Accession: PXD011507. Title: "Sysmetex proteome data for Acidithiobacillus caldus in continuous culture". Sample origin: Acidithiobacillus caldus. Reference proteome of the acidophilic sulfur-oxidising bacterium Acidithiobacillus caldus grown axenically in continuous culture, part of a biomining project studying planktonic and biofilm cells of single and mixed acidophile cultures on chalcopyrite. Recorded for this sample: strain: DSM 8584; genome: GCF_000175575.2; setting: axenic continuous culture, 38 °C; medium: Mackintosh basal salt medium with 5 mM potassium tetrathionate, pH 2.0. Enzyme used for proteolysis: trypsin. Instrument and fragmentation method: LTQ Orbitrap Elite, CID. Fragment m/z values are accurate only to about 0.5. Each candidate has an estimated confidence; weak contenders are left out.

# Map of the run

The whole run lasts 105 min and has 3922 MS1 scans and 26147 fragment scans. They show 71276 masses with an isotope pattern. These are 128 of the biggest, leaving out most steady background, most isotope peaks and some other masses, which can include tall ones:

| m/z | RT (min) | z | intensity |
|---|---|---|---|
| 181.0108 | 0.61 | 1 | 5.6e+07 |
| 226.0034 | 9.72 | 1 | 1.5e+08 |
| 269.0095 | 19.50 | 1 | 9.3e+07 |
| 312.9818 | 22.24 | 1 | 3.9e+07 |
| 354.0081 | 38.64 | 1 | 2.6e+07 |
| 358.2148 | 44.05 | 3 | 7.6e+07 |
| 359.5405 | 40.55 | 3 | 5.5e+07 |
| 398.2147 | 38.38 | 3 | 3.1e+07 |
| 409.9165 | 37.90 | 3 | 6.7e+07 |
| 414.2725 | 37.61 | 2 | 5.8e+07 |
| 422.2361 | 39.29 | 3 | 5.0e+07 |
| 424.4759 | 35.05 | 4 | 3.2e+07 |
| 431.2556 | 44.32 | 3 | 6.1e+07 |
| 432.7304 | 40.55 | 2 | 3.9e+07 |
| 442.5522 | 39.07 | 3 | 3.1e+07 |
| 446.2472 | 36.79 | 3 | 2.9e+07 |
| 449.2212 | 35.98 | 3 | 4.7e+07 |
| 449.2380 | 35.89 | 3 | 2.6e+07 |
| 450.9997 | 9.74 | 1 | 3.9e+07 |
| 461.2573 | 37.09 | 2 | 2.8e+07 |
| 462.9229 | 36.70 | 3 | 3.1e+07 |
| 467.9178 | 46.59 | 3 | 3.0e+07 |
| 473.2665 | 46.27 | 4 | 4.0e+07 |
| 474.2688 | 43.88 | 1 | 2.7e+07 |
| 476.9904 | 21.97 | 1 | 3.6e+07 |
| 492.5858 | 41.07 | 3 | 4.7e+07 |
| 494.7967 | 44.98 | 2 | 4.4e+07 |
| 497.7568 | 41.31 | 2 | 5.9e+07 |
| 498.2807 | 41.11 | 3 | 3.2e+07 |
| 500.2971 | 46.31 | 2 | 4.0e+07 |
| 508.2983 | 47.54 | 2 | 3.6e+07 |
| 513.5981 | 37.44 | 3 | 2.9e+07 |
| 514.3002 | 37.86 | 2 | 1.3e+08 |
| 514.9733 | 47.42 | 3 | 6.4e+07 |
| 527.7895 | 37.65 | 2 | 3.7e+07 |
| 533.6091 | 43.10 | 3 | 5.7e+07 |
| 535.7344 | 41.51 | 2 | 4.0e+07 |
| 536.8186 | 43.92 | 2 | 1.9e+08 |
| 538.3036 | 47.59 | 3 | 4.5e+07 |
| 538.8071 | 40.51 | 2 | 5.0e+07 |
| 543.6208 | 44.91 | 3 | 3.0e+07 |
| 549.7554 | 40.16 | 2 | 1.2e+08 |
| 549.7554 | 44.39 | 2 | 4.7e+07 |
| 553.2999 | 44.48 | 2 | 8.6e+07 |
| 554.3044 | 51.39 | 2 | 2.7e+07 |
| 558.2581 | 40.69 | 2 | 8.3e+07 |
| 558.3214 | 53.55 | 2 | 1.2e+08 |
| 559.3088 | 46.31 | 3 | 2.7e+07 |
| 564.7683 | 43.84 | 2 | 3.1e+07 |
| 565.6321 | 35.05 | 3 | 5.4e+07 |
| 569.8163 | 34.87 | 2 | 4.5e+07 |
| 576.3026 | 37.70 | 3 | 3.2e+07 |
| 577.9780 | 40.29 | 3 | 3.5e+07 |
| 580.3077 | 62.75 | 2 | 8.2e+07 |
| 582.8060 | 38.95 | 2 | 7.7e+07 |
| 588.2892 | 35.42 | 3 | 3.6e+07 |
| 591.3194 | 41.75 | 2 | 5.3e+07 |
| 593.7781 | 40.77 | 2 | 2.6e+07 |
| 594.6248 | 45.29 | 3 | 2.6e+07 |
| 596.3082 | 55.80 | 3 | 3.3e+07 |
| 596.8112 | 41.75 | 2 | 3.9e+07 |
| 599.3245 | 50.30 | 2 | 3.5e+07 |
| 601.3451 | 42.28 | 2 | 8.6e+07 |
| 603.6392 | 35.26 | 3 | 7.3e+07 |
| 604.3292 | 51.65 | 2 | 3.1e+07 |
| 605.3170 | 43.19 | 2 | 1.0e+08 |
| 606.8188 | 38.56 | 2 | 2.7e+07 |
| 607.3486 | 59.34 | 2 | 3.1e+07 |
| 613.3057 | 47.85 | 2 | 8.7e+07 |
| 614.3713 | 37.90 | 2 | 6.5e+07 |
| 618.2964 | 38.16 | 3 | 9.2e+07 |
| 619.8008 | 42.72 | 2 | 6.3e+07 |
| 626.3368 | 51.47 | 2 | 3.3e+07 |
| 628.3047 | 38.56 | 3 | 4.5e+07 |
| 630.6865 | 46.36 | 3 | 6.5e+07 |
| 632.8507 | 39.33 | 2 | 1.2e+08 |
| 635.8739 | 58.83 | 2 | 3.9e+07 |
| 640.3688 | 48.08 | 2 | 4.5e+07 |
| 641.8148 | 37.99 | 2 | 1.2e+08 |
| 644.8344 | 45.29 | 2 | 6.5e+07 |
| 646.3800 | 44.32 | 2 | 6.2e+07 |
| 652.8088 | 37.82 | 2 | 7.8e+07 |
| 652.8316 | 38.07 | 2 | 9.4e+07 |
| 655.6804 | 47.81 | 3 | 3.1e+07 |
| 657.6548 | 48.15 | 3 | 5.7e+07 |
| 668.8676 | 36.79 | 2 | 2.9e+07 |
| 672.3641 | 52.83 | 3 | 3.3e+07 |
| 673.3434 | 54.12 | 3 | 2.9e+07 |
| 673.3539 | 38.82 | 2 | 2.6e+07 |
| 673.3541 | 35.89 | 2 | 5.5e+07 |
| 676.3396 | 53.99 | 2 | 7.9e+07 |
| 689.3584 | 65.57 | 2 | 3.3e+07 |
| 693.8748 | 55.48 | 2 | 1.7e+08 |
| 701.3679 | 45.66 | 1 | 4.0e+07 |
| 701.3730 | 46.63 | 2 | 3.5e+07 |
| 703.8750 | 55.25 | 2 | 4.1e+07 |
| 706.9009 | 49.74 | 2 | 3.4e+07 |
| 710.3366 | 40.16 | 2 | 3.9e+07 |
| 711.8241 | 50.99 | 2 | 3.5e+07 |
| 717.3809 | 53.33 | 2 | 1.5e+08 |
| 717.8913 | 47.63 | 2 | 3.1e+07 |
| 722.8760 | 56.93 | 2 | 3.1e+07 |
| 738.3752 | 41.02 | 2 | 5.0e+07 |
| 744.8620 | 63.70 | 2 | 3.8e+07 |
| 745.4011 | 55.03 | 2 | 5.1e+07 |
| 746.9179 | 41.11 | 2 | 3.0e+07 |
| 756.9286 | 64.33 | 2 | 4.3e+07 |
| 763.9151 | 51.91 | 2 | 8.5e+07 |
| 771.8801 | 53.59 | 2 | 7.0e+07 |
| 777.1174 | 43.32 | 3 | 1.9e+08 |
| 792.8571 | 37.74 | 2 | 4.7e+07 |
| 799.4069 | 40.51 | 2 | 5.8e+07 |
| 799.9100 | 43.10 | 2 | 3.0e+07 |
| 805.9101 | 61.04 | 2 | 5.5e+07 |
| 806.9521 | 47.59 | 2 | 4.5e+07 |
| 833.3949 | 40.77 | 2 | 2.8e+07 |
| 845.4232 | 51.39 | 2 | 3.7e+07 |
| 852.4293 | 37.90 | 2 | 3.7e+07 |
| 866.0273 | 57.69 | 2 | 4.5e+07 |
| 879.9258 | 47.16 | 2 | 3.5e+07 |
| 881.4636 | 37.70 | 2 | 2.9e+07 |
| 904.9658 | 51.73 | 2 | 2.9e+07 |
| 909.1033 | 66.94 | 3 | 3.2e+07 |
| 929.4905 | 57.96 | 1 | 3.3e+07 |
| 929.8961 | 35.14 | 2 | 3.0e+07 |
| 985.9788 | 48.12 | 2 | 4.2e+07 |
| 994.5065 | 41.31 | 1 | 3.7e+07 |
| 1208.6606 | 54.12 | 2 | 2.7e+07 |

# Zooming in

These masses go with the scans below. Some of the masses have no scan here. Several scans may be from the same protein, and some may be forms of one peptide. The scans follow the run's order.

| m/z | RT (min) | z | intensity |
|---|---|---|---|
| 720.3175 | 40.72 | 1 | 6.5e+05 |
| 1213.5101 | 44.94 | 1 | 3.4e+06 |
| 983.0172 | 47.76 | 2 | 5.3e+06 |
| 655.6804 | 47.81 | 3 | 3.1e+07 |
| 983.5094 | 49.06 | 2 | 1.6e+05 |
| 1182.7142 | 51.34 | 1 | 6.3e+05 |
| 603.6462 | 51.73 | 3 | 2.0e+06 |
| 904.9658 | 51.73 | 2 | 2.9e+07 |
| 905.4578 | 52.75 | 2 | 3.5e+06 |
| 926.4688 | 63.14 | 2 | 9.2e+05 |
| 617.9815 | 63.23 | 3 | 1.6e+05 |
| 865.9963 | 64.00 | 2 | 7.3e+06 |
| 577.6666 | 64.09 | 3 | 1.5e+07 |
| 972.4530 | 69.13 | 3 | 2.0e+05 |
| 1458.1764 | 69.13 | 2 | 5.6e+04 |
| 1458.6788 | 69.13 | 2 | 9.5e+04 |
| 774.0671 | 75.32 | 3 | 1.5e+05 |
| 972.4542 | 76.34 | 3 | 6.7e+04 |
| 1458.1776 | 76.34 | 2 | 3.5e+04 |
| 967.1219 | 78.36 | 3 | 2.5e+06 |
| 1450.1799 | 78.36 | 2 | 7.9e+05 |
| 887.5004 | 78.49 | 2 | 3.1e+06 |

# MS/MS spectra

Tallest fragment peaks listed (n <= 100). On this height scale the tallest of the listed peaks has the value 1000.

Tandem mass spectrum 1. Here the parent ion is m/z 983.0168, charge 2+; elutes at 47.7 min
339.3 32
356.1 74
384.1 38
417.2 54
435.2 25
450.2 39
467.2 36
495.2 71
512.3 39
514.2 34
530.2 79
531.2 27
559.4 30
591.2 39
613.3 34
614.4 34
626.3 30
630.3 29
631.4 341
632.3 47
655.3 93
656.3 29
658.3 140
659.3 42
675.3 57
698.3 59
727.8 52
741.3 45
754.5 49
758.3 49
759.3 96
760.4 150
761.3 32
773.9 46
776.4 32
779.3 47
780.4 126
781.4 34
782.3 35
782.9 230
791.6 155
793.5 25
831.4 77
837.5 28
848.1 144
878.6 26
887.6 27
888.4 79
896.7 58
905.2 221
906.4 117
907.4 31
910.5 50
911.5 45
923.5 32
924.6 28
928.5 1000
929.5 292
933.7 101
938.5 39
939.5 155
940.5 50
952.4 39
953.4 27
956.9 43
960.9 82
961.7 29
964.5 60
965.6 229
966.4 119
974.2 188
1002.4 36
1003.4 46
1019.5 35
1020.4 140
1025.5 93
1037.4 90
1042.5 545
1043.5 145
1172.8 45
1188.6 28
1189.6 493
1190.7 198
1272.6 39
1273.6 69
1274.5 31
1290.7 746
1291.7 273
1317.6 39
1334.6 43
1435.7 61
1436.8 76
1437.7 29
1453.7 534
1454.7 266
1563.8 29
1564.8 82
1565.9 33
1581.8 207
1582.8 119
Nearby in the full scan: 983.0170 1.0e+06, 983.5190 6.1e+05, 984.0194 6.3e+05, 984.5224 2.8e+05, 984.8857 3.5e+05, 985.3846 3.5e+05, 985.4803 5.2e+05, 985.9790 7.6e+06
Interpreted peaks: y3 +NKR = 417.2; y4 +I = 530.2; y5 +T = 631.4; y6 +E = 760.4; y7 +A = 831.4; y8 +P = 928.5; y9 +N = 1042.5; y10 +F = 1189.6; y11 +T = 1290.7; y12 +Y = 1453.7; y13 +Q = 1581.8; y13++ = 791.6; y14++ +I = 848.1; y15++ +N = 905.2; y16++ +G = 933.7; b4 = 384.1; b6 +QY = 675.3; b7 +T = 776.4; b8 +F = 923.5; b9 +N = 1037.4; b12 +PAE = 1334.6; y5-H2O = 613.3; y5-NH3 = 614.4; y8-H2O = 910.5; y9-NH3 = 1025.5; y11-H2O = 1272.6; y11-NH3 = 1273.6; y12-NH3 = 1436.8; y13-H2O = 1563.8; y13-NH3 = 1564.8; b5-NH3 = 495.2; b6-NH3 = 658.3; b7-H2O = 758.3; b7-NH3 = 759.3; b9-H2O = 1019.5; b9-NH3 = 1020.4; b11-NH3 = 1188.6; b12-NH3 = 1317.6; a4 = 356.1; p-H2O++ = 974.2; y4 isotope = 531.2; y5 isotope = 632.3; b6-NH3 isotope = 659.3; y6 isotope = 761.3; y8 isotope = 929.5; y9 isotope = 1043.5; y10 isotope = 1190.7; y11-NH3 isotope = 1274.5; y11 isotope = 1291.7; y12-NH3 isotope = 1437.7; y12 isotope = 1454.7; y13-NH3 isotope = 1565.9; y13 isotope = 1582.8
Shortlist: {"VGNIQYTFNPAETINKR": "99%"}

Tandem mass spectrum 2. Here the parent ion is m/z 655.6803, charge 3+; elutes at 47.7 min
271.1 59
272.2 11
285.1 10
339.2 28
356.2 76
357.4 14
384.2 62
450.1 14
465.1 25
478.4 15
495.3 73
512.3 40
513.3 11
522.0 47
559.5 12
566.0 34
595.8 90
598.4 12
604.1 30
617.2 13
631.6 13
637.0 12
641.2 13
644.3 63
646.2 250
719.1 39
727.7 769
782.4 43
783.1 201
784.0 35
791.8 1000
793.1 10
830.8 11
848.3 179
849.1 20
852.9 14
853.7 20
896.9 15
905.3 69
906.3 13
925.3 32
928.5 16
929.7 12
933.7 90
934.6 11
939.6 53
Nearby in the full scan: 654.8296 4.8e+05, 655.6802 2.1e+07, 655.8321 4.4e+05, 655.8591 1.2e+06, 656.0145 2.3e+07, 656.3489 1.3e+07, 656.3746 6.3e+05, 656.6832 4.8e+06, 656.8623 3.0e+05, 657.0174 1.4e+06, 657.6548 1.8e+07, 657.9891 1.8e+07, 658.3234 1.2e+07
Same neutral mass as scan 1, at another charge and at about the same time. Shared peaks include that scan's b4, y13++, y14++ and y16++.
Interpreted peaks: y8++ = 465.1; y10++ +FN = 595.8; y11++ +T = 646.2; y12++ +Y = 727.7; y13++ +Q = 791.8; y14++ +I = 848.3; y16++ +GN = 933.7; b3 +VGN = 271.1; b4 +I = 384.2; y13-H2O++ = 782.4; b5-NH3 = 495.3; a4 = 356.2
Shortlist: {"VGNIQYTFNPAETINKR": "99%"}

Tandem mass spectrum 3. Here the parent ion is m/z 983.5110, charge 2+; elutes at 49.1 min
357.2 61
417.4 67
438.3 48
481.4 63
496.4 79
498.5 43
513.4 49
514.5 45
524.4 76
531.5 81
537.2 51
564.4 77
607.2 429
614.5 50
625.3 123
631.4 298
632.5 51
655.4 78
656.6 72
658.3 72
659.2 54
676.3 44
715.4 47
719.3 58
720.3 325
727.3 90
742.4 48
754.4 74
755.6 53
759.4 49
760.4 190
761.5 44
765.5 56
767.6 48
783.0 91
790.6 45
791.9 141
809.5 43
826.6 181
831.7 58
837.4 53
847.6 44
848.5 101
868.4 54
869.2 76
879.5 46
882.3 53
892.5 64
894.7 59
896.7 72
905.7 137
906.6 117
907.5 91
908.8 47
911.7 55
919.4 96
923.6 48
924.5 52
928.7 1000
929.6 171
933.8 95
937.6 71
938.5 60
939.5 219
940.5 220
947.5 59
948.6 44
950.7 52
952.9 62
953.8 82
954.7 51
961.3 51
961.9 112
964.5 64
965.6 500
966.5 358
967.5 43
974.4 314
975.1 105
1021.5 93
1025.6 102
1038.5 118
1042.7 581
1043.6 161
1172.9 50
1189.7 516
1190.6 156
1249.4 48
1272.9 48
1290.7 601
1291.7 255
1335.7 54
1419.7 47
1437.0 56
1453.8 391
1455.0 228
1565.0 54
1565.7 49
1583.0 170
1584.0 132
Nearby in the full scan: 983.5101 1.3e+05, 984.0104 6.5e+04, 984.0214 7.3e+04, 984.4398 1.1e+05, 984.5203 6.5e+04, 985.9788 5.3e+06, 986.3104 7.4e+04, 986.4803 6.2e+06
Compared with scan 2, this peptide measures about 0.99 Da heavier. The peaks in common include scan 2's y12++, y13++ and y14++.
Interpreted peaks: y3 +NKR = 417.4; y5 +TI = 631.4; y7 +AE = 831.7; y8 +P = 928.7; y9 +N = 1042.7; y10 +F = 1189.7; y11 +T = 1290.7; y12 +Y = 1453.8; y12++ = 727.3; y13 +Q(+0.98) = 1583.0; y13++ = 791.9; y14++ +I = 848.5; y15++ +N = 905.7; b6 = 676.3; b8 +TF = 924.5; b9 +N = 1038.5; b12 +PAE = 1335.7; y5-NH3 = 614.5; y6-H2O = 742.4; y9-NH3 = 1025.6; y13-H2O++ = 783.0; b5-NH3 = 496.4; b6-H2O = 658.3; b7-H2O = 759.4; b9-NH3 = 1021.5; b13-NH3 = 1419.7; y6 or b7-NH3 = 760.4; p-H2O++ = 974.4; y5 isotope = 632.5; y8 isotope = 929.6; y9 isotope = 1043.6; y10 isotope = 1190.6; y11 isotope = 1291.7; y12 isotope = 1455.0; y13 isotope = 1584.0
Shortlist: {"VGNIQ(+0.98)YTFNPAETINKR": "95%"}

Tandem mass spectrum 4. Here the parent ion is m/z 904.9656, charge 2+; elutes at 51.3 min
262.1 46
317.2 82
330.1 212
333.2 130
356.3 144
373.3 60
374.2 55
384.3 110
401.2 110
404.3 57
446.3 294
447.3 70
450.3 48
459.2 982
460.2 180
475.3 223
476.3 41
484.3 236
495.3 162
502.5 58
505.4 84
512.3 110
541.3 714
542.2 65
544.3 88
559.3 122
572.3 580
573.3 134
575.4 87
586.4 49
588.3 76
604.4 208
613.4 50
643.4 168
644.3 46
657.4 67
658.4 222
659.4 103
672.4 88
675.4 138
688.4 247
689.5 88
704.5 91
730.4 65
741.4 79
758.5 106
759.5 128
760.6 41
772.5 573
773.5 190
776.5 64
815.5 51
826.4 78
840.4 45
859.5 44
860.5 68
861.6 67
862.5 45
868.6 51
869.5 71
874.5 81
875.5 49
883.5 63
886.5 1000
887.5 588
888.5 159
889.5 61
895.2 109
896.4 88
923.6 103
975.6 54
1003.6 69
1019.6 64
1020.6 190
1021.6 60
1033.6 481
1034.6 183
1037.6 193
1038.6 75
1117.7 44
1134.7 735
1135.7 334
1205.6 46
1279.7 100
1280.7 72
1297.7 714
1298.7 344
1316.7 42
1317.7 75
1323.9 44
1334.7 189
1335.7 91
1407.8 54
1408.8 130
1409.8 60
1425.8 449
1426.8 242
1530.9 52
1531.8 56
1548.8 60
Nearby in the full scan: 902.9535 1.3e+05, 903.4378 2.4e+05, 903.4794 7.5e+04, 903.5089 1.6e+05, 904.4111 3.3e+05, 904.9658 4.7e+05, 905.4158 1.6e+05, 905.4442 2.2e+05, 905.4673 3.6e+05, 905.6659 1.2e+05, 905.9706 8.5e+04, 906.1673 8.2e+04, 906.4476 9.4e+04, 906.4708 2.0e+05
Relative to scan 1, this peptide measures about 156.10 Da lighter. Recurring here: scan 1's b4, b7, b8, b9 and b12. Shifted by that mass: that scan's y5 to 475.3 (y4 here), y6 to 604.4 (y5 here), y8 to 772.5 (y7 here), y9 to 886.5 (y8 here), y10 to 1033.6 (y9 here).
Interpreted peaks: y4 = 475.3; y5 +E = 604.4; y7 +PA = 772.5; y8 +N = 886.5; y9 +F = 1033.6; y10 +T = 1134.7; y11 +Y = 1297.7; y12 +Q = 1425.8; b4 = 384.3; b5 +Q = 512.3; b7 +YT = 776.5; b8 +F = 923.6; b9 +N = 1037.6; b11 +PA = 1205.6; b12 +E = 1334.7; b14 +TI = 1548.8; y5-H2O = 586.4; y8-H2O = 868.6; y8-NH3 = 869.5; y11-H2O = 1279.7; y12-NH3 = 1408.8; y12-H2O++ = 704.5; b5-NH3 = 495.3; b7-H2O = 758.5; b7-NH3 = 759.5; b9-H2O = 1019.6; b9-NH3 = 1020.6; b12-H2O = 1316.7; b12-NH3 = 1317.7; b14-H2O = 1530.9; b14-NH3 = 1531.8; a4 or y3-H2O = 356.3; b6-NH3 or y6-NH3 = 658.4; b6 or y6 = 675.4; y4 isotope = 476.3; b7-NH3 isotope = 760.6; y7 isotope = 773.5; y8 isotope = 887.5; b9-NH3 isotope = 1021.6; y9 isotope = 1034.6; b9 isotope = 1038.6; y10 isotope = 1135.7; y11 isotope = 1298.7; b12 isotope = 1335.7; y12-NH3 isotope = 1409.8; y12 isotope = 1426.8
Shortlist: {"VGNIQYTFNPAETINK": "99%"}

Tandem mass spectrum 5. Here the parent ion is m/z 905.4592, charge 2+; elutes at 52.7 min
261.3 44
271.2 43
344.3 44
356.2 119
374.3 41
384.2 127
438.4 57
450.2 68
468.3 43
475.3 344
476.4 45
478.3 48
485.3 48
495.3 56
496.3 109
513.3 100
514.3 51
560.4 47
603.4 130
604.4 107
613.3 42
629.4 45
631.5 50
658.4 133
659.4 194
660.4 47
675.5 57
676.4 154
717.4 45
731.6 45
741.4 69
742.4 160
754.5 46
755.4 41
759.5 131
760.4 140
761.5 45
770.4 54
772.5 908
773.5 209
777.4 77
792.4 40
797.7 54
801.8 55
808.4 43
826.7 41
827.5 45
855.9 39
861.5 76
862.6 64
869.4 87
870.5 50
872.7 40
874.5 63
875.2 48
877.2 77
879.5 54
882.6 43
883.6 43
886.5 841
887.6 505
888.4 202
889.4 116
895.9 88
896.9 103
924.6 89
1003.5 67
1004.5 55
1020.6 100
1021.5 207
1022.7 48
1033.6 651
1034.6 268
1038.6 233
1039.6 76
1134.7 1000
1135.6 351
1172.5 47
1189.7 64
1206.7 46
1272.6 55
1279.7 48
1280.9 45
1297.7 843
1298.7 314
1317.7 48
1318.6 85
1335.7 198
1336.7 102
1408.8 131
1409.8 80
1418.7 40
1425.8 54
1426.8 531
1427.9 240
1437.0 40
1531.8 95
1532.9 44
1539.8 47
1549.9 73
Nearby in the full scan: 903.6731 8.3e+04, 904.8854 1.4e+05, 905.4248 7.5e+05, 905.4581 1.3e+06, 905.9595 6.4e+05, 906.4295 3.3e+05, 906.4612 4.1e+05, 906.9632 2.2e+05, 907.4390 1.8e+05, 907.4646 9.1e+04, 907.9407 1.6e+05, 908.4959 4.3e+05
Against scan 4, this peptide measures about 0.99 Da heavier. The peaks in common include that scan's b4, y4, y5, y7, y8, y9, y10 and y11.
Interpreted peaks: y2 +NK = 261.3; y3 +I = 374.3; y4 +T = 475.3; y5 +E = 604.4; y6 +A = 675.5; y7 +P = 772.5; y8 +N = 886.5; y9 +F = 1033.6; y10 +T = 1134.7; y11 +Y = 1297.7; y12 +Q(+0.98) = 1426.8; y13 +I = 1539.8; y14++ +N = 827.5; b3 +VGN = 271.2; b4 +I = 384.2; b5 +Q(+0.98) = 513.3; b6 +Y = 676.4; b7 +T = 777.4; b8 +F = 924.6; b9 +N = 1038.6; b11 +PA = 1206.7; b12 +E = 1335.7; b14 +TI = 1549.9; y7-H2O = 754.5; y8-NH3 = 869.4; y11-H2O = 1279.7; b5-H2O = 495.3; b5-NH3 = 496.3; b6-NH3 = 659.4; b7-H2O = 759.5; b7-NH3 = 760.4; b9-H2O = 1020.6; b9-NH3 = 1021.5; b11-NH3 = 1189.7; b12-H2O = 1317.7; b12-NH3 = 1318.6; b13-H2O = 1418.7; b14-H2O = 1531.8; a5 = 485.3; a4 or y3-H2O = 356.2; b6-H2O or y6-NH3 = 658.4; y12-H2O or a13 = 1408.8; y4 isotope = 476.4; b6-NH3 isotope = 660.4; b7-NH3 isotope = 761.5; y7 isotope = 773.5; y8-NH3 isotope = 870.5; y8 isotope = 887.6; b9-NH3 isotope = 1022.7; y9 isotope = 1034.6; b9 isotope = 1039.6; y11-H2O isotope = 1280.9; y11 isotope = 1298.7; b12 isotope = 1336.7; y12 isotope = 1427.9
Shortlist: {"VGNIQ(+0.98)YTFNPAETINK": "98%"}

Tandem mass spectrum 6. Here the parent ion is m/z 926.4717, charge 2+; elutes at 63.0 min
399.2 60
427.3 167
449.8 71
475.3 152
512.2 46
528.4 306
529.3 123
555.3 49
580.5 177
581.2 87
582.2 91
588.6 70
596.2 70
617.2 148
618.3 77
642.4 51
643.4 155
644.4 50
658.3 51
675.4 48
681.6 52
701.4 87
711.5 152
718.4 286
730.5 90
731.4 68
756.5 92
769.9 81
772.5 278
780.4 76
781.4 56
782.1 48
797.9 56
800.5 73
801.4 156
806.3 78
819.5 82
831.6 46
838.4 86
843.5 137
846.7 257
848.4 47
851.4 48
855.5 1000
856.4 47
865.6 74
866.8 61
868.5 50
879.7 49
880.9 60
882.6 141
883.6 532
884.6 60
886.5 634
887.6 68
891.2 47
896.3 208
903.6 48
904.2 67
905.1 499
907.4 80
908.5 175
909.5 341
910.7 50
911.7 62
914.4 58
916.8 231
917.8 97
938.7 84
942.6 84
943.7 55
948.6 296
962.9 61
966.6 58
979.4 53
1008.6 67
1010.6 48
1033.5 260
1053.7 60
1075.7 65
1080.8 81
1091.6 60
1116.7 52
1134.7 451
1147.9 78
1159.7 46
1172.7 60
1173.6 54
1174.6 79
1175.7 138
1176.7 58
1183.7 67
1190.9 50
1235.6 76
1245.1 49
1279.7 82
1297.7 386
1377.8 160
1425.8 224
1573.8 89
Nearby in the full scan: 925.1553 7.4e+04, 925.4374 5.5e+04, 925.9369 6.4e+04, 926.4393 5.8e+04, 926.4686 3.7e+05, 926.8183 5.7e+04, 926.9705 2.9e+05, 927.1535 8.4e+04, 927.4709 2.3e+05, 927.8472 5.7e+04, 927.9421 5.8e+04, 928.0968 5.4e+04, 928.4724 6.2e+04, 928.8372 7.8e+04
Against scan 4, the neutral mass is about 43.01 Da heavier. Shared peaks include that scan's y4, y7, y8, y9, y10, y11 and y12. Shifted by that mass: scan 4's b4 to 427.3, b5 to 555.3, b7 to 819.5, b8 to 966.6, b12 to 1377.8.
Interpreted peaks: y4 = 475.3; y6 +AE = 675.4; y7 +P = 772.5; y8 +N = 886.5; y9 +F = 1033.5; y10 +T = 1134.7; y11 +Y = 1297.7; y12 +Q = 1425.8; y13++ +I = 769.9; y15++ +GN = 855.5; b4 = 427.3; b5 +Q = 555.3; b6 +Y = 718.4; b7 +T = 819.5; b8 +F = 966.6; b12 = 1377.8; y8-H2O = 868.5; y10-H2O = 1116.7; y11-H2O = 1279.7; y15-H2O++ = 846.7; b6-NH3 = 701.4; b7-H2O = 801.4; b8-H2O = 948.6; b14-H2O = 1573.8; a4 = 399.2; y8 isotope = 887.6
Shortlist: {"(+43.01)-VGNIQYTFNPAETINK": "85%", "other": "15%"}

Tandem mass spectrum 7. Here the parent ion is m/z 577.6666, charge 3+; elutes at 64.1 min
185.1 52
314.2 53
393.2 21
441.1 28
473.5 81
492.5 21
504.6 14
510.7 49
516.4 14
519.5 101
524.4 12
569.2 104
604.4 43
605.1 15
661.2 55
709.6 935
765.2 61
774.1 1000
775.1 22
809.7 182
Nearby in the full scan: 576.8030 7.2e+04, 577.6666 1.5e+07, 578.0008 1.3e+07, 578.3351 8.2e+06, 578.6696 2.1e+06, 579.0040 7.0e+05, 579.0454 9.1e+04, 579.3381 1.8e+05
Interpreted peaks: y8++ = 519.5; y9++ +V = 569.2; y10++ +A = 604.4; y11++ +L = 661.2; y11+++ = 441.1; y12++ +P = 709.6; y12+++ = 473.5; y13++ +E = 774.1; y14++ +A = 809.7; b2 +LA = 185.1; b3 +E = 314.2; b5 +PL = 524.4; b4-H2O = 393.2
Shortlist: {"LAEPLAVTESLLYRR": "99%"}

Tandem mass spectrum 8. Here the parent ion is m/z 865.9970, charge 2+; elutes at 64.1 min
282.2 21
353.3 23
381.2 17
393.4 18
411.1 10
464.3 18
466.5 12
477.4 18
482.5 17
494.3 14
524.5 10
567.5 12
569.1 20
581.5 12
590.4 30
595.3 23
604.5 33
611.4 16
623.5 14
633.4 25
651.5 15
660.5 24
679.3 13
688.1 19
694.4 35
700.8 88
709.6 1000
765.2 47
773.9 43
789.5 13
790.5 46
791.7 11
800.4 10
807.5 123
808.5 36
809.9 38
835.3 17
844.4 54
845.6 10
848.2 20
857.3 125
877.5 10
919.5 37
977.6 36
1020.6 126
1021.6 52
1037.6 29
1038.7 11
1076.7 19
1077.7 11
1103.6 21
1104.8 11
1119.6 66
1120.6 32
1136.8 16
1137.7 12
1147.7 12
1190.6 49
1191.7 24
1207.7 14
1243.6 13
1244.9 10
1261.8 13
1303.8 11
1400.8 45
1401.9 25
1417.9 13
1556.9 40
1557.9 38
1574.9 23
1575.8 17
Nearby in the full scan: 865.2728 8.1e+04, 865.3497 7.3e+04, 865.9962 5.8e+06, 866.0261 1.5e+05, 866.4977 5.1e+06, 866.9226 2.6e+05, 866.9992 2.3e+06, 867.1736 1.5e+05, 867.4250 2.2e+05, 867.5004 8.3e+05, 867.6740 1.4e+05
Same neutral mass as scan 7, at another charge and at about the same time. The peaks in common include that scan's y9++, y10++, y12++ and y13++.
Interpreted peaks: y3 +YRR = 494.3; y6 +SLL = 807.5; y8 +TE = 1037.6; y9++ +V = 569.1; y10++ +A = 604.5; y12++ +PL = 709.6; y13++ +E = 773.9; b6 = 595.3; b7 +V = 694.4; b14 = 1556.9; y4-NH3 = 590.4; y6-NH3 = 790.5; y7-NH3 = 919.5; y8-NH3 = 1020.6; y9-NH3 = 1119.6; y10-NH3 = 1190.6; y12-H2O++ or y12-NH3++ = 700.8; p-H2O++ = 857.3; y6-NH3 isotope = 791.7; y6 isotope = 808.5; y8-NH3 isotope = 1021.6; y8 isotope = 1038.7; y9-NH3 isotope = 1120.6; y10-NH3 isotope = 1191.7; b14 isotope = 1557.9
Shortlist: {"LAEPLAVTESLLYRR": "99%"}

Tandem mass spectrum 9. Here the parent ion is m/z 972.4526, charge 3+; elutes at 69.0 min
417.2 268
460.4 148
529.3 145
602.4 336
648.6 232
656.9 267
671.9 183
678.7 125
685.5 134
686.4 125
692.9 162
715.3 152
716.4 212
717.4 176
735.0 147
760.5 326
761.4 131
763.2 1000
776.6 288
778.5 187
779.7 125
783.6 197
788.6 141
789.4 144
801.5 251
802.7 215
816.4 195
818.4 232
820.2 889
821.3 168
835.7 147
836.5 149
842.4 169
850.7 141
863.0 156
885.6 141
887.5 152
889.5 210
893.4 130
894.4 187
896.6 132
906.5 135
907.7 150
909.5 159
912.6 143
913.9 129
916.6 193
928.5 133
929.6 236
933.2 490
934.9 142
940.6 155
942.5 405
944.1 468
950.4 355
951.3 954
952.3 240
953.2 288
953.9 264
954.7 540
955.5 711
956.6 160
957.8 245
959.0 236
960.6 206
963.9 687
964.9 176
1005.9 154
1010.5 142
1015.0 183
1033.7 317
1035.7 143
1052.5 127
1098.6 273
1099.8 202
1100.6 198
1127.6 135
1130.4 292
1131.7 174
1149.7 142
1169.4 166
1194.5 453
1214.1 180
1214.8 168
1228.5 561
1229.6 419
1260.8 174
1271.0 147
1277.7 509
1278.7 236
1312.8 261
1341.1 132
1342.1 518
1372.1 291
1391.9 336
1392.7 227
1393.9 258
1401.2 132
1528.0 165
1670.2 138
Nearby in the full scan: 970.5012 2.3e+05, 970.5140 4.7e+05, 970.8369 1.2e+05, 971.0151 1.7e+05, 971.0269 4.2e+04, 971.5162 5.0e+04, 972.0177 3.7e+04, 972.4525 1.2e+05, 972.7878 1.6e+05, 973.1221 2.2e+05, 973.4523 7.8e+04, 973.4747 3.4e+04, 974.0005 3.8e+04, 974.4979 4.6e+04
Interpreted peaks: y6 = 648.6; y7 +Q = 776.6; y8 +I = 889.5; y9 +Y = 1052.5; y11 +PY = 1312.8; y13++ +PD = 763.2; y14++ +N = 820.2; y16++ +LF = 950.4; y20++ = 1149.7; y21++ +Q = 1214.1; y24++ +VM(+15.99)E = 1401.2; b7 = 788.6; b11 = 1277.7; b12 +N = 1391.9; b11 isotope = 1278.7
Shortlist: {"NVM(+15.99)EQVADNLFNPDPYYIQGGDMIR": "99%"}

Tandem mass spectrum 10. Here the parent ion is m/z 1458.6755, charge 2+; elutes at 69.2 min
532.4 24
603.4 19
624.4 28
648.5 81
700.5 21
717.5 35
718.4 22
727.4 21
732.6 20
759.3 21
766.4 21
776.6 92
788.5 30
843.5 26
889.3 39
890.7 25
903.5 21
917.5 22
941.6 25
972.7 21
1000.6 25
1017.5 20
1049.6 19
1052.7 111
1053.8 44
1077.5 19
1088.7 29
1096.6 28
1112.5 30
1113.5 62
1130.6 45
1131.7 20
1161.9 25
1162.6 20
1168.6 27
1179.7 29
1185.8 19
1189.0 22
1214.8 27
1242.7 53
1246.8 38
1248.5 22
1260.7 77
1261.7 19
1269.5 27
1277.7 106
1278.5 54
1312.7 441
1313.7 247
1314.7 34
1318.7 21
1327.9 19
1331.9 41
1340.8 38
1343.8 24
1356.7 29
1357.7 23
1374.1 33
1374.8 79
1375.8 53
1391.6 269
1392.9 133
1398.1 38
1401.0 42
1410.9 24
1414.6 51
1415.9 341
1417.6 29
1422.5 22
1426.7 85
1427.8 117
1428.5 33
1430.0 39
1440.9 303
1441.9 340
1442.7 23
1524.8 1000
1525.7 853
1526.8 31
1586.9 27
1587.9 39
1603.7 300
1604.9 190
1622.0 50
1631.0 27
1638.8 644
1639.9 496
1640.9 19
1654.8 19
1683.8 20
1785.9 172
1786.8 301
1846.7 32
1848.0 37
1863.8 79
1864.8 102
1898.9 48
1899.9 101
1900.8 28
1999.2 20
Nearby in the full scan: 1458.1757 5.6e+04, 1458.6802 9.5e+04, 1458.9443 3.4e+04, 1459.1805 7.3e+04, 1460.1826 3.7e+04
Interpreted peaks: y6 = 648.5; y7 +Q = 776.6; y8 +I = 889.3; y9 +Y = 1052.7; y11 +PY = 1312.7; y12 +D = 1427.8; y13 +P = 1524.8; y14 +N = 1638.8; y15 +F = 1785.9; y16 +L = 1898.9; b6 = 717.5; b7 +A = 788.5; b8 +D = 903.5; b9 +N = 1017.5; b10 +L = 1130.6; b11 +F = 1277.7; b12 +N = 1391.6; b14 +PD = 1603.7; b16 +PY = 1863.8; y7-NH3 = 759.3; b6-NH3 = 700.5; b9-NH3 = 1000.6; b10-H2O = 1112.5; b10-NH3 = 1113.5; b11-NH3 = 1260.7; b15-NH3 = 1683.8; b16-NH3 = 1846.7; y9 isotope = 1053.8; b10 isotope = 1131.7; b11-NH3 isotope = 1261.7; b11 isotope = 1278.5; y11 isotope = 1313.7; y13 isotope = 1525.7; y14 isotope = 1639.9; b16 isotope = 1864.8
Shortlist: {"NVM(+15.99)EQVADNLFNPDPYYIQGGDMIR at M+1": "90%", "NVM(+15.99)EQVADNLFN(+0.98)PDPYYIQGGDMIR": "10%"}
Deamidation and a 13C precursor both add about 1 Da.

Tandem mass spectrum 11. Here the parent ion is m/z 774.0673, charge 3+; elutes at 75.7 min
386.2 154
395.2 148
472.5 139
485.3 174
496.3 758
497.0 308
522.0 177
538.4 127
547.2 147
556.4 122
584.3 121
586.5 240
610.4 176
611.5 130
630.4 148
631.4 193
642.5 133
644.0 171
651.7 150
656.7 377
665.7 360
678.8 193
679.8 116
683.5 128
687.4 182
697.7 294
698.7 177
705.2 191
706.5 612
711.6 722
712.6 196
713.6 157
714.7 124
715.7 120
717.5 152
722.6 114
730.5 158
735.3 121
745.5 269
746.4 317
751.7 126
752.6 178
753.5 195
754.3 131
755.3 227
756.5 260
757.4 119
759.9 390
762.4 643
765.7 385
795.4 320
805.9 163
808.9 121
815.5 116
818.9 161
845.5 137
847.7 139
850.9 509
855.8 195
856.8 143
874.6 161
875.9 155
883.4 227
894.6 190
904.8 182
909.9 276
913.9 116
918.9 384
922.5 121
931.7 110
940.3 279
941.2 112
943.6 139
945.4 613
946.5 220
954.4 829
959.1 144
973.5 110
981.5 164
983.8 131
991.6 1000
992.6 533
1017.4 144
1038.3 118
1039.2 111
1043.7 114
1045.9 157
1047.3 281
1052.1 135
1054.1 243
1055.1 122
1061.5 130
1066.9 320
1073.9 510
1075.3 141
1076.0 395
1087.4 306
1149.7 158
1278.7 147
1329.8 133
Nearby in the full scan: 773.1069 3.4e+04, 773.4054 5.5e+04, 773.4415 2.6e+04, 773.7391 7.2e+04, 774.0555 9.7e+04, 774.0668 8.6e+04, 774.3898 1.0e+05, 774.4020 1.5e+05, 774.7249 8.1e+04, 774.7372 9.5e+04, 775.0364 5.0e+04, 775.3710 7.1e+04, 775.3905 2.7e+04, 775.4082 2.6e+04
Interpreted peaks: y6 = 795.4; y7 +V = 894.6; y8 +P = 991.6; y8++ = 496.3; y10 +GT = 1149.7; y11 +E = 1278.7; y13++ +KV = 753.5; y16++ +AMQ = 918.9; y17++ +A = 954.4; y18++ +W = 1047.3; y19++ +G = 1076.0; b5 = 485.3; b6 +A = 556.4; b7 +M = 687.4; b8 +Q = 815.5; b9 +K = 943.6; b9++ = 472.5; b10++ +V = 522.0; b11++ +E = 586.5; b13 +GT = 1329.8; b13++ = 665.7; b17++ = 913.9; b20++ +IFS = 1087.4; y8-H2O = 973.5; y8 isotope = 992.6
Shortlist: {"VAGWAAMQKVEGTPVWDIFSK": "99%"}

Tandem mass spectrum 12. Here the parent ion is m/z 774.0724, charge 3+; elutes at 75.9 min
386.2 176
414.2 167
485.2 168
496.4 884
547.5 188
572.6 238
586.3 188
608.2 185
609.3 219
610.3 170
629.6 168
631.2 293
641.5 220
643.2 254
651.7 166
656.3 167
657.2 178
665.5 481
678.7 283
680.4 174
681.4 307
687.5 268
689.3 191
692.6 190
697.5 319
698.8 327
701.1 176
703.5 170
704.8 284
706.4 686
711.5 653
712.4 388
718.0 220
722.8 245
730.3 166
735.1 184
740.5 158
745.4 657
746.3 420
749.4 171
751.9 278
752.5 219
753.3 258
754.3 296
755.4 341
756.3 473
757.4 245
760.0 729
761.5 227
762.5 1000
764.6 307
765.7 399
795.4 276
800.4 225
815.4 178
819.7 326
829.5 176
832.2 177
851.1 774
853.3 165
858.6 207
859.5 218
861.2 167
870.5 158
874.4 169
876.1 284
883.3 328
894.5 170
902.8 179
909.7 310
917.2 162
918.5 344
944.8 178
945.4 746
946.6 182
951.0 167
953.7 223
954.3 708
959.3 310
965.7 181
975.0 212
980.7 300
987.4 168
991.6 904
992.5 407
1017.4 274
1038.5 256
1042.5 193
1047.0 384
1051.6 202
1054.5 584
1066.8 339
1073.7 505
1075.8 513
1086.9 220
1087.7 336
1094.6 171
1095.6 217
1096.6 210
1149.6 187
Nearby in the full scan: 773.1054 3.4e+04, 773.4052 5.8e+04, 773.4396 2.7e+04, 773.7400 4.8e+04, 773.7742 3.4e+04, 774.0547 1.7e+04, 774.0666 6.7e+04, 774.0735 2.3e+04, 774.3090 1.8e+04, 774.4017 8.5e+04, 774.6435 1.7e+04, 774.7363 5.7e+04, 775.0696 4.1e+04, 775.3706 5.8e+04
Same precursor as scan 11 and at about the same time. The peaks in common include scan 11's y7, y8, y10, y13++, y16++, y17++, y18++ and y19++.
Interpreted peaks: y5 = 609.3; y6 +W = 795.4; y7 +V = 894.5; y8 +P = 991.6; y10 +GT = 1149.6; y13++ +KVE = 753.3; y15++ +MQ = 883.3; y16++ +A = 918.5; y17++ +A = 954.3; y18++ +W = 1047.0; y19++ +G = 1075.8; b4 = 414.2; b5 +A = 485.2; b8 +AMQ = 815.4; b10 +KV = 1042.5; b11++ +E = 586.3; b13++ +GT = 665.5; b20++ = 1087.7; y8 isotope = 992.5
Shortlist: {"VAGWAAMQKVEGTPVWDIFSK": "90%"}

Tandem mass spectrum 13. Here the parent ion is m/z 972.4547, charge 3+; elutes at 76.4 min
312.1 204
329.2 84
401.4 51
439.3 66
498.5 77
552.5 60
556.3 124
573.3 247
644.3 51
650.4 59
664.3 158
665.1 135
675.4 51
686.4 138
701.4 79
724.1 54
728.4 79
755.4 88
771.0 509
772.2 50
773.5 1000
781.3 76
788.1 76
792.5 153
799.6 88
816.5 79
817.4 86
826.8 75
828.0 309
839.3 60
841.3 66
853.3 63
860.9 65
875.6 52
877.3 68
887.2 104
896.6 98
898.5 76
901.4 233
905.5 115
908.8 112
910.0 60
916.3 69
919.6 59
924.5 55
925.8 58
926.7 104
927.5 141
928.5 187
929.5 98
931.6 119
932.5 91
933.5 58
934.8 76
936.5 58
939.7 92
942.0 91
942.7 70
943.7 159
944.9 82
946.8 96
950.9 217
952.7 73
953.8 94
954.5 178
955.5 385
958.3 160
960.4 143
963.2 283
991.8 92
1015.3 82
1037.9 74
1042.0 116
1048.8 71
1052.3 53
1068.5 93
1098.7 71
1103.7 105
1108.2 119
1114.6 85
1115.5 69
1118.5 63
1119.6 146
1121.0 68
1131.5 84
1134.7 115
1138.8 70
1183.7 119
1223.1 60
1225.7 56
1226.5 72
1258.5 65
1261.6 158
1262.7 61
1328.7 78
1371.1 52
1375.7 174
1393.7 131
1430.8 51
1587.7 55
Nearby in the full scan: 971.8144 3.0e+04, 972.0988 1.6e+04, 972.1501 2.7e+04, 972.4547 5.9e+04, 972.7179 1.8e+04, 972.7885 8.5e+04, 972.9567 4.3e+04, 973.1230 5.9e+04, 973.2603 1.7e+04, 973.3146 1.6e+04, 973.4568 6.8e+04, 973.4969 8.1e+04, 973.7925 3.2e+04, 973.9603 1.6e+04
Interpreted peaks: y6 = 664.3; y7 +Q = 792.5; y8 +I = 905.5; y9 +Y = 1068.5; y11 +PY = 1328.7; y13++ +PD = 771.0; y14++ +N = 828.0; y15++ +F = 901.4; y16++ +L = 958.3; y17++ +N = 1015.3; y19++ +AD = 1108.2; b6 = 701.4; b10 = 1114.6; b11 +F = 1261.6; b12 +N = 1375.7; b14 +PD = 1587.7; b16++ +PY = 924.5; b21++ = 1183.7; b7-NH3 = 755.4; b10 isotope = 1115.5; b11 isotope = 1262.7
Shortlist: {"NVMEQVADNLFNPDPYYIQGGDM(+15.99)IR": "98%"}

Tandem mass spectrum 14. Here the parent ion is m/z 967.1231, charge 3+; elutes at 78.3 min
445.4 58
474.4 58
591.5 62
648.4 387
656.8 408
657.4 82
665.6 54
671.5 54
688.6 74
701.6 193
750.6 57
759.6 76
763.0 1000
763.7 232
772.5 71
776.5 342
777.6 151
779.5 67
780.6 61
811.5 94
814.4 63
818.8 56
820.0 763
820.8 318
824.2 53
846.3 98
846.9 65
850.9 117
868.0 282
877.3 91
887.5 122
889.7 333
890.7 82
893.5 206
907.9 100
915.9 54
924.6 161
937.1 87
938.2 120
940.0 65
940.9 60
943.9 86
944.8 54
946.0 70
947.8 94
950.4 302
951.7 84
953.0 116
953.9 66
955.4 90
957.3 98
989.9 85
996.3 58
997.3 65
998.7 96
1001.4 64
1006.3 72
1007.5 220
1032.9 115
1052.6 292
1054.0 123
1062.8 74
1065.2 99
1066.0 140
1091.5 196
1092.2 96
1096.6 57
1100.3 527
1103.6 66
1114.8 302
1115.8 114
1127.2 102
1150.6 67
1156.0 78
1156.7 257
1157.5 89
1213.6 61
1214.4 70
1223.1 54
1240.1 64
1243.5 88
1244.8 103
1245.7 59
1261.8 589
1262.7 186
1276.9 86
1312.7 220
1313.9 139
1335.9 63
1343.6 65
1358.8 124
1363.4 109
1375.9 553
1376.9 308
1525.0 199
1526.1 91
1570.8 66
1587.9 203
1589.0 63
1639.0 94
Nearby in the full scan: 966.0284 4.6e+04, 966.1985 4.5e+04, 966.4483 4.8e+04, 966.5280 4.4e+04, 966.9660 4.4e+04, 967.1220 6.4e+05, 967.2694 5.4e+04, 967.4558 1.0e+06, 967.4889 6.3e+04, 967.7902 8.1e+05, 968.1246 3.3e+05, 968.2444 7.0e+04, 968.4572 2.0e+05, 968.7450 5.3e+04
Against scan 9, the neutral mass is about 15.99 Da lighter. Recurring here: scan 9's y6, y7, y8, y9, y11, y13++, y14++ and y16++. Shifted by that mass: that scan's b7 to 772.5, b11 to 1261.8, b12 to 1375.9.
Interpreted peaks: y5 = 591.5; y6 +G = 648.4; y7 +Q = 776.5; y8 +I = 889.7; y8++ = 445.4; y9 +Y = 1052.6; y11 +PY = 1312.7; y13 +PD = 1525.0; y13++ = 763.0; y14 +N = 1639.0; y14++ = 820.0; y15++ +F = 893.5; y16++ +L = 950.4; y17++ +N = 1007.5; y19++ +AD = 1100.3; b4 = 474.4; b6 +QV = 701.6; b7 +A = 772.5; b8 +D = 887.5; b9 +N = 1001.4; b10 +L = 1114.8; b11 +F = 1261.8; b12 +N = 1375.9; b12++ = 688.6; b14 +PD = 1587.9; b16++ +PY = 924.6; b17++ +Y = 1006.3; b18++ +I = 1062.8; b24++ = 1363.4; y7-NH3 = 759.6; b10-H2O = 1096.6; b11-NH3 = 1244.8; b17-H2O++ = 997.3; y7 isotope = 777.6; y8 isotope = 890.7; b10 isotope = 1115.8; b11-NH3 isotope = 1245.7; b11 isotope = 1262.7; b12 isotope = 1376.9; y13 isotope = 1526.1; b14 isotope = 1589.0
Shortlist: {"NVMEQVADNLFNPDPYYIQGGDMIR": "99%"}

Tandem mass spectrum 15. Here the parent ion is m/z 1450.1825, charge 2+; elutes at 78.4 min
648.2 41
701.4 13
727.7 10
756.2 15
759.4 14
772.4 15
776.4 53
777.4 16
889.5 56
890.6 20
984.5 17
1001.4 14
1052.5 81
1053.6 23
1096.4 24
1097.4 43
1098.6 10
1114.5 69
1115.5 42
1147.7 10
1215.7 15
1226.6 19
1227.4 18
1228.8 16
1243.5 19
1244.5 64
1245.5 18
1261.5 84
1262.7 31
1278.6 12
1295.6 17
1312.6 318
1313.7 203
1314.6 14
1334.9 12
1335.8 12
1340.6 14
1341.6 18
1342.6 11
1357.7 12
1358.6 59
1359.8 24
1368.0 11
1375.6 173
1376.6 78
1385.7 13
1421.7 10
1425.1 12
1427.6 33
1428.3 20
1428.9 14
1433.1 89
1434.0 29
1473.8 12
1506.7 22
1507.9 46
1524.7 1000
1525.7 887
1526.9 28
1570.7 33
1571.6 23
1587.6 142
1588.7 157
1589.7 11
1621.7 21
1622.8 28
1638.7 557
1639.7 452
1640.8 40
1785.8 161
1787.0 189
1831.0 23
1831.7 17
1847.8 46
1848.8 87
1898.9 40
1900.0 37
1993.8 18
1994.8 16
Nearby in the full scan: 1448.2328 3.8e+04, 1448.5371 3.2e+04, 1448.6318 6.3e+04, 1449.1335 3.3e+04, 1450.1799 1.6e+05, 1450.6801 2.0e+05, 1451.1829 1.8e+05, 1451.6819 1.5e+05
Same neutral mass as scan 14, in a different charge state and at about the same time. Shared peaks include scan 14's b14, y6, y7, y8, y9, y11, y13 and y14.
Interpreted peaks: y6 = 648.2; y7 +Q = 776.4; y8 +I = 889.5; y9 +Y = 1052.5; y11 +PY = 1312.6; y12 +D = 1427.6; y13 +P = 1524.7; y14 +N = 1638.7; y15 +F = 1785.8; y16 +L = 1898.9; b10 = 1114.5; b11 +F = 1261.5; b12 +N = 1375.6; b14 +PD = 1587.6; b16 +PY = 1847.8; y13-H2O = 1506.7; y14-NH3 = 1621.7; b10-H2O = 1096.4; b10-NH3 = 1097.4; b11-NH3 = 1244.5; b12-NH3 = 1358.6; b14-NH3 = 1570.7; y7 isotope = 777.4; y8 isotope = 890.6; y9 isotope = 1053.6; b10-NH3 isotope = 1098.6; b10 isotope = 1115.5; b11-NH3 isotope = 1245.5; b11 isotope = 1262.7; y11 isotope = 1313.7; b12-NH3 isotope = 1359.8; b12 isotope = 1376.6; y13 isotope = 1525.7; b14-NH3 isotope = 1571.6; b14 isotope = 1588.7; y14 isotope = 1639.7; y16 isotope = 1900.0
Shortlist: {"NVMEQVADNLFNPDPYYIQGGDMIR": "99%"}

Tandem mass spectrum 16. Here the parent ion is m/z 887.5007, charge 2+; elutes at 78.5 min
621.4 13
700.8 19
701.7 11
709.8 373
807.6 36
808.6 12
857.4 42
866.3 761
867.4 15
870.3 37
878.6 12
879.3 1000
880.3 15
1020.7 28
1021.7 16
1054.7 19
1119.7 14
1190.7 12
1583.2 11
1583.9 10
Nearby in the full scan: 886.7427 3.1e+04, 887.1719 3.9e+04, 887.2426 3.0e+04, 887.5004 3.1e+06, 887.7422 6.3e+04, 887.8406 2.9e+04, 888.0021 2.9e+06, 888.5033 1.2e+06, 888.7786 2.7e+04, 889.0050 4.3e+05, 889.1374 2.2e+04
Interpreted peaks: y6 = 807.6; y12++ = 709.8; y8-NH3 = 1020.7; p-NH3++ = 879.3; y6 isotope = 808.6; y8-NH3 isotope = 1021.7
Shortlist: {"(+43.01)-LAEPLAVTESLLYRR": "35%", "other": "65%"}

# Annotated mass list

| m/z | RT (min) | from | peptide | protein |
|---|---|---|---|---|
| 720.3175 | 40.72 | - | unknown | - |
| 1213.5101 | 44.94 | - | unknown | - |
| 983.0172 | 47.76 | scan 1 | VGNIQYTFNPAETINKR | Thiosulfohydrolase SoxB (A0A1E7YLY7) |
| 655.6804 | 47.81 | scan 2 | VGNIQYTFNPAETINKR | Thiosulfohydrolase SoxB (A0A1E7YLY7) |
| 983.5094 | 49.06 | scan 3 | VGNIQ(+0.98)YTFNPAETINKR | Thiosulfohydrolase SoxB (A0A1E7YLY7) |
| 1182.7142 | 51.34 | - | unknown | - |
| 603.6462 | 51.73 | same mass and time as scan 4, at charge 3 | VGNIQYTFNPAETINK | Thiosulfohydrolase SoxB (A0A1E7YLY7) |
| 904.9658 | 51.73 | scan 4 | VGNIQYTFNPAETINK | Thiosulfohydrolase SoxB (A0A1E7YLY7) |
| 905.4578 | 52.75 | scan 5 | VGNIQ(+0.98)YTFNPAETINK | Thiosulfohydrolase SoxB (A0A1E7YLY7) |
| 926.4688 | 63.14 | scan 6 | (+43.01)-VGNIQYTFNPAETINK | Thiosulfohydrolase SoxB (A0A1E7YLY7) |
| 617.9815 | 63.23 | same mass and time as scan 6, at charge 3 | (+43.01)-VGNIQYTFNPAETINK | Thiosulfohydrolase SoxB (A0A1E7YLY7) |
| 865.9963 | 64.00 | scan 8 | LAEPLAVTESLLYRR | Thiosulfohydrolase SoxB (A0A1E7YLY7) |
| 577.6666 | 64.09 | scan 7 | LAEPLAVTESLLYRR | Thiosulfohydrolase SoxB (A0A1E7YLY7) |
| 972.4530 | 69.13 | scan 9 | NVM(+15.99)EQVADNLFNPDPYYIQGGDMIR | Thiosulfohydrolase SoxB (A0A1E7YLY7) |
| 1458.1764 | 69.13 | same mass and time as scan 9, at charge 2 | NVM(+15.99)EQVADNLFNPDPYYIQGGDMIR | Thiosulfohydrolase SoxB (A0A1E7YLY7) |
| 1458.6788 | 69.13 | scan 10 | NVM(+15.99)EQVADNLFNPDPYYIQGGDMIR at M+1 | Thiosulfohydrolase SoxB (A0A1E7YLY7) |
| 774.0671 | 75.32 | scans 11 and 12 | VAGWAAMQKVEGTPVWDIFSK | Thiosulfohydrolase SoxB (A0A1E7YLY7) |
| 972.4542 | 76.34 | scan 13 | NVMEQVADNLFNPDPYYIQGGDM(+15.99)IR | Thiosulfohydrolase SoxB (A0A1E7YLY7) |
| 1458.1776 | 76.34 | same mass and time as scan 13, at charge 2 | NVMEQVADNLFNPDPYYIQGGDM(+15.99)IR | Thiosulfohydrolase SoxB (A0A1E7YLY7) |
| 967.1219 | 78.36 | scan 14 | NVMEQVADNLFNPDPYYIQGGDMIR | Thiosulfohydrolase SoxB (A0A1E7YLY7) |
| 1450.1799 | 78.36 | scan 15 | NVMEQVADNLFNPDPYYIQGGDMIR | Thiosulfohydrolase SoxB (A0A1E7YLY7) |
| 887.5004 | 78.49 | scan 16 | (+43.01)-LAEPLAVTESLLYRR (only a guess) | Thiosulfohydrolase SoxB (A0A1E7YLY7), if the peptide is right |

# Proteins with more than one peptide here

- Scans 1, 2, 3, 4, 5, 6, 7, 8, 9, 10, 11, 12, 13, 14 and 15: 5 peptides of Thiosulfohydrolase SoxB (BAE27_09475, A0A1E7YLY7). These scans cover residues 370-384, 453-494 and 513-533 of its 569 residues. Scan 16 may belong here too.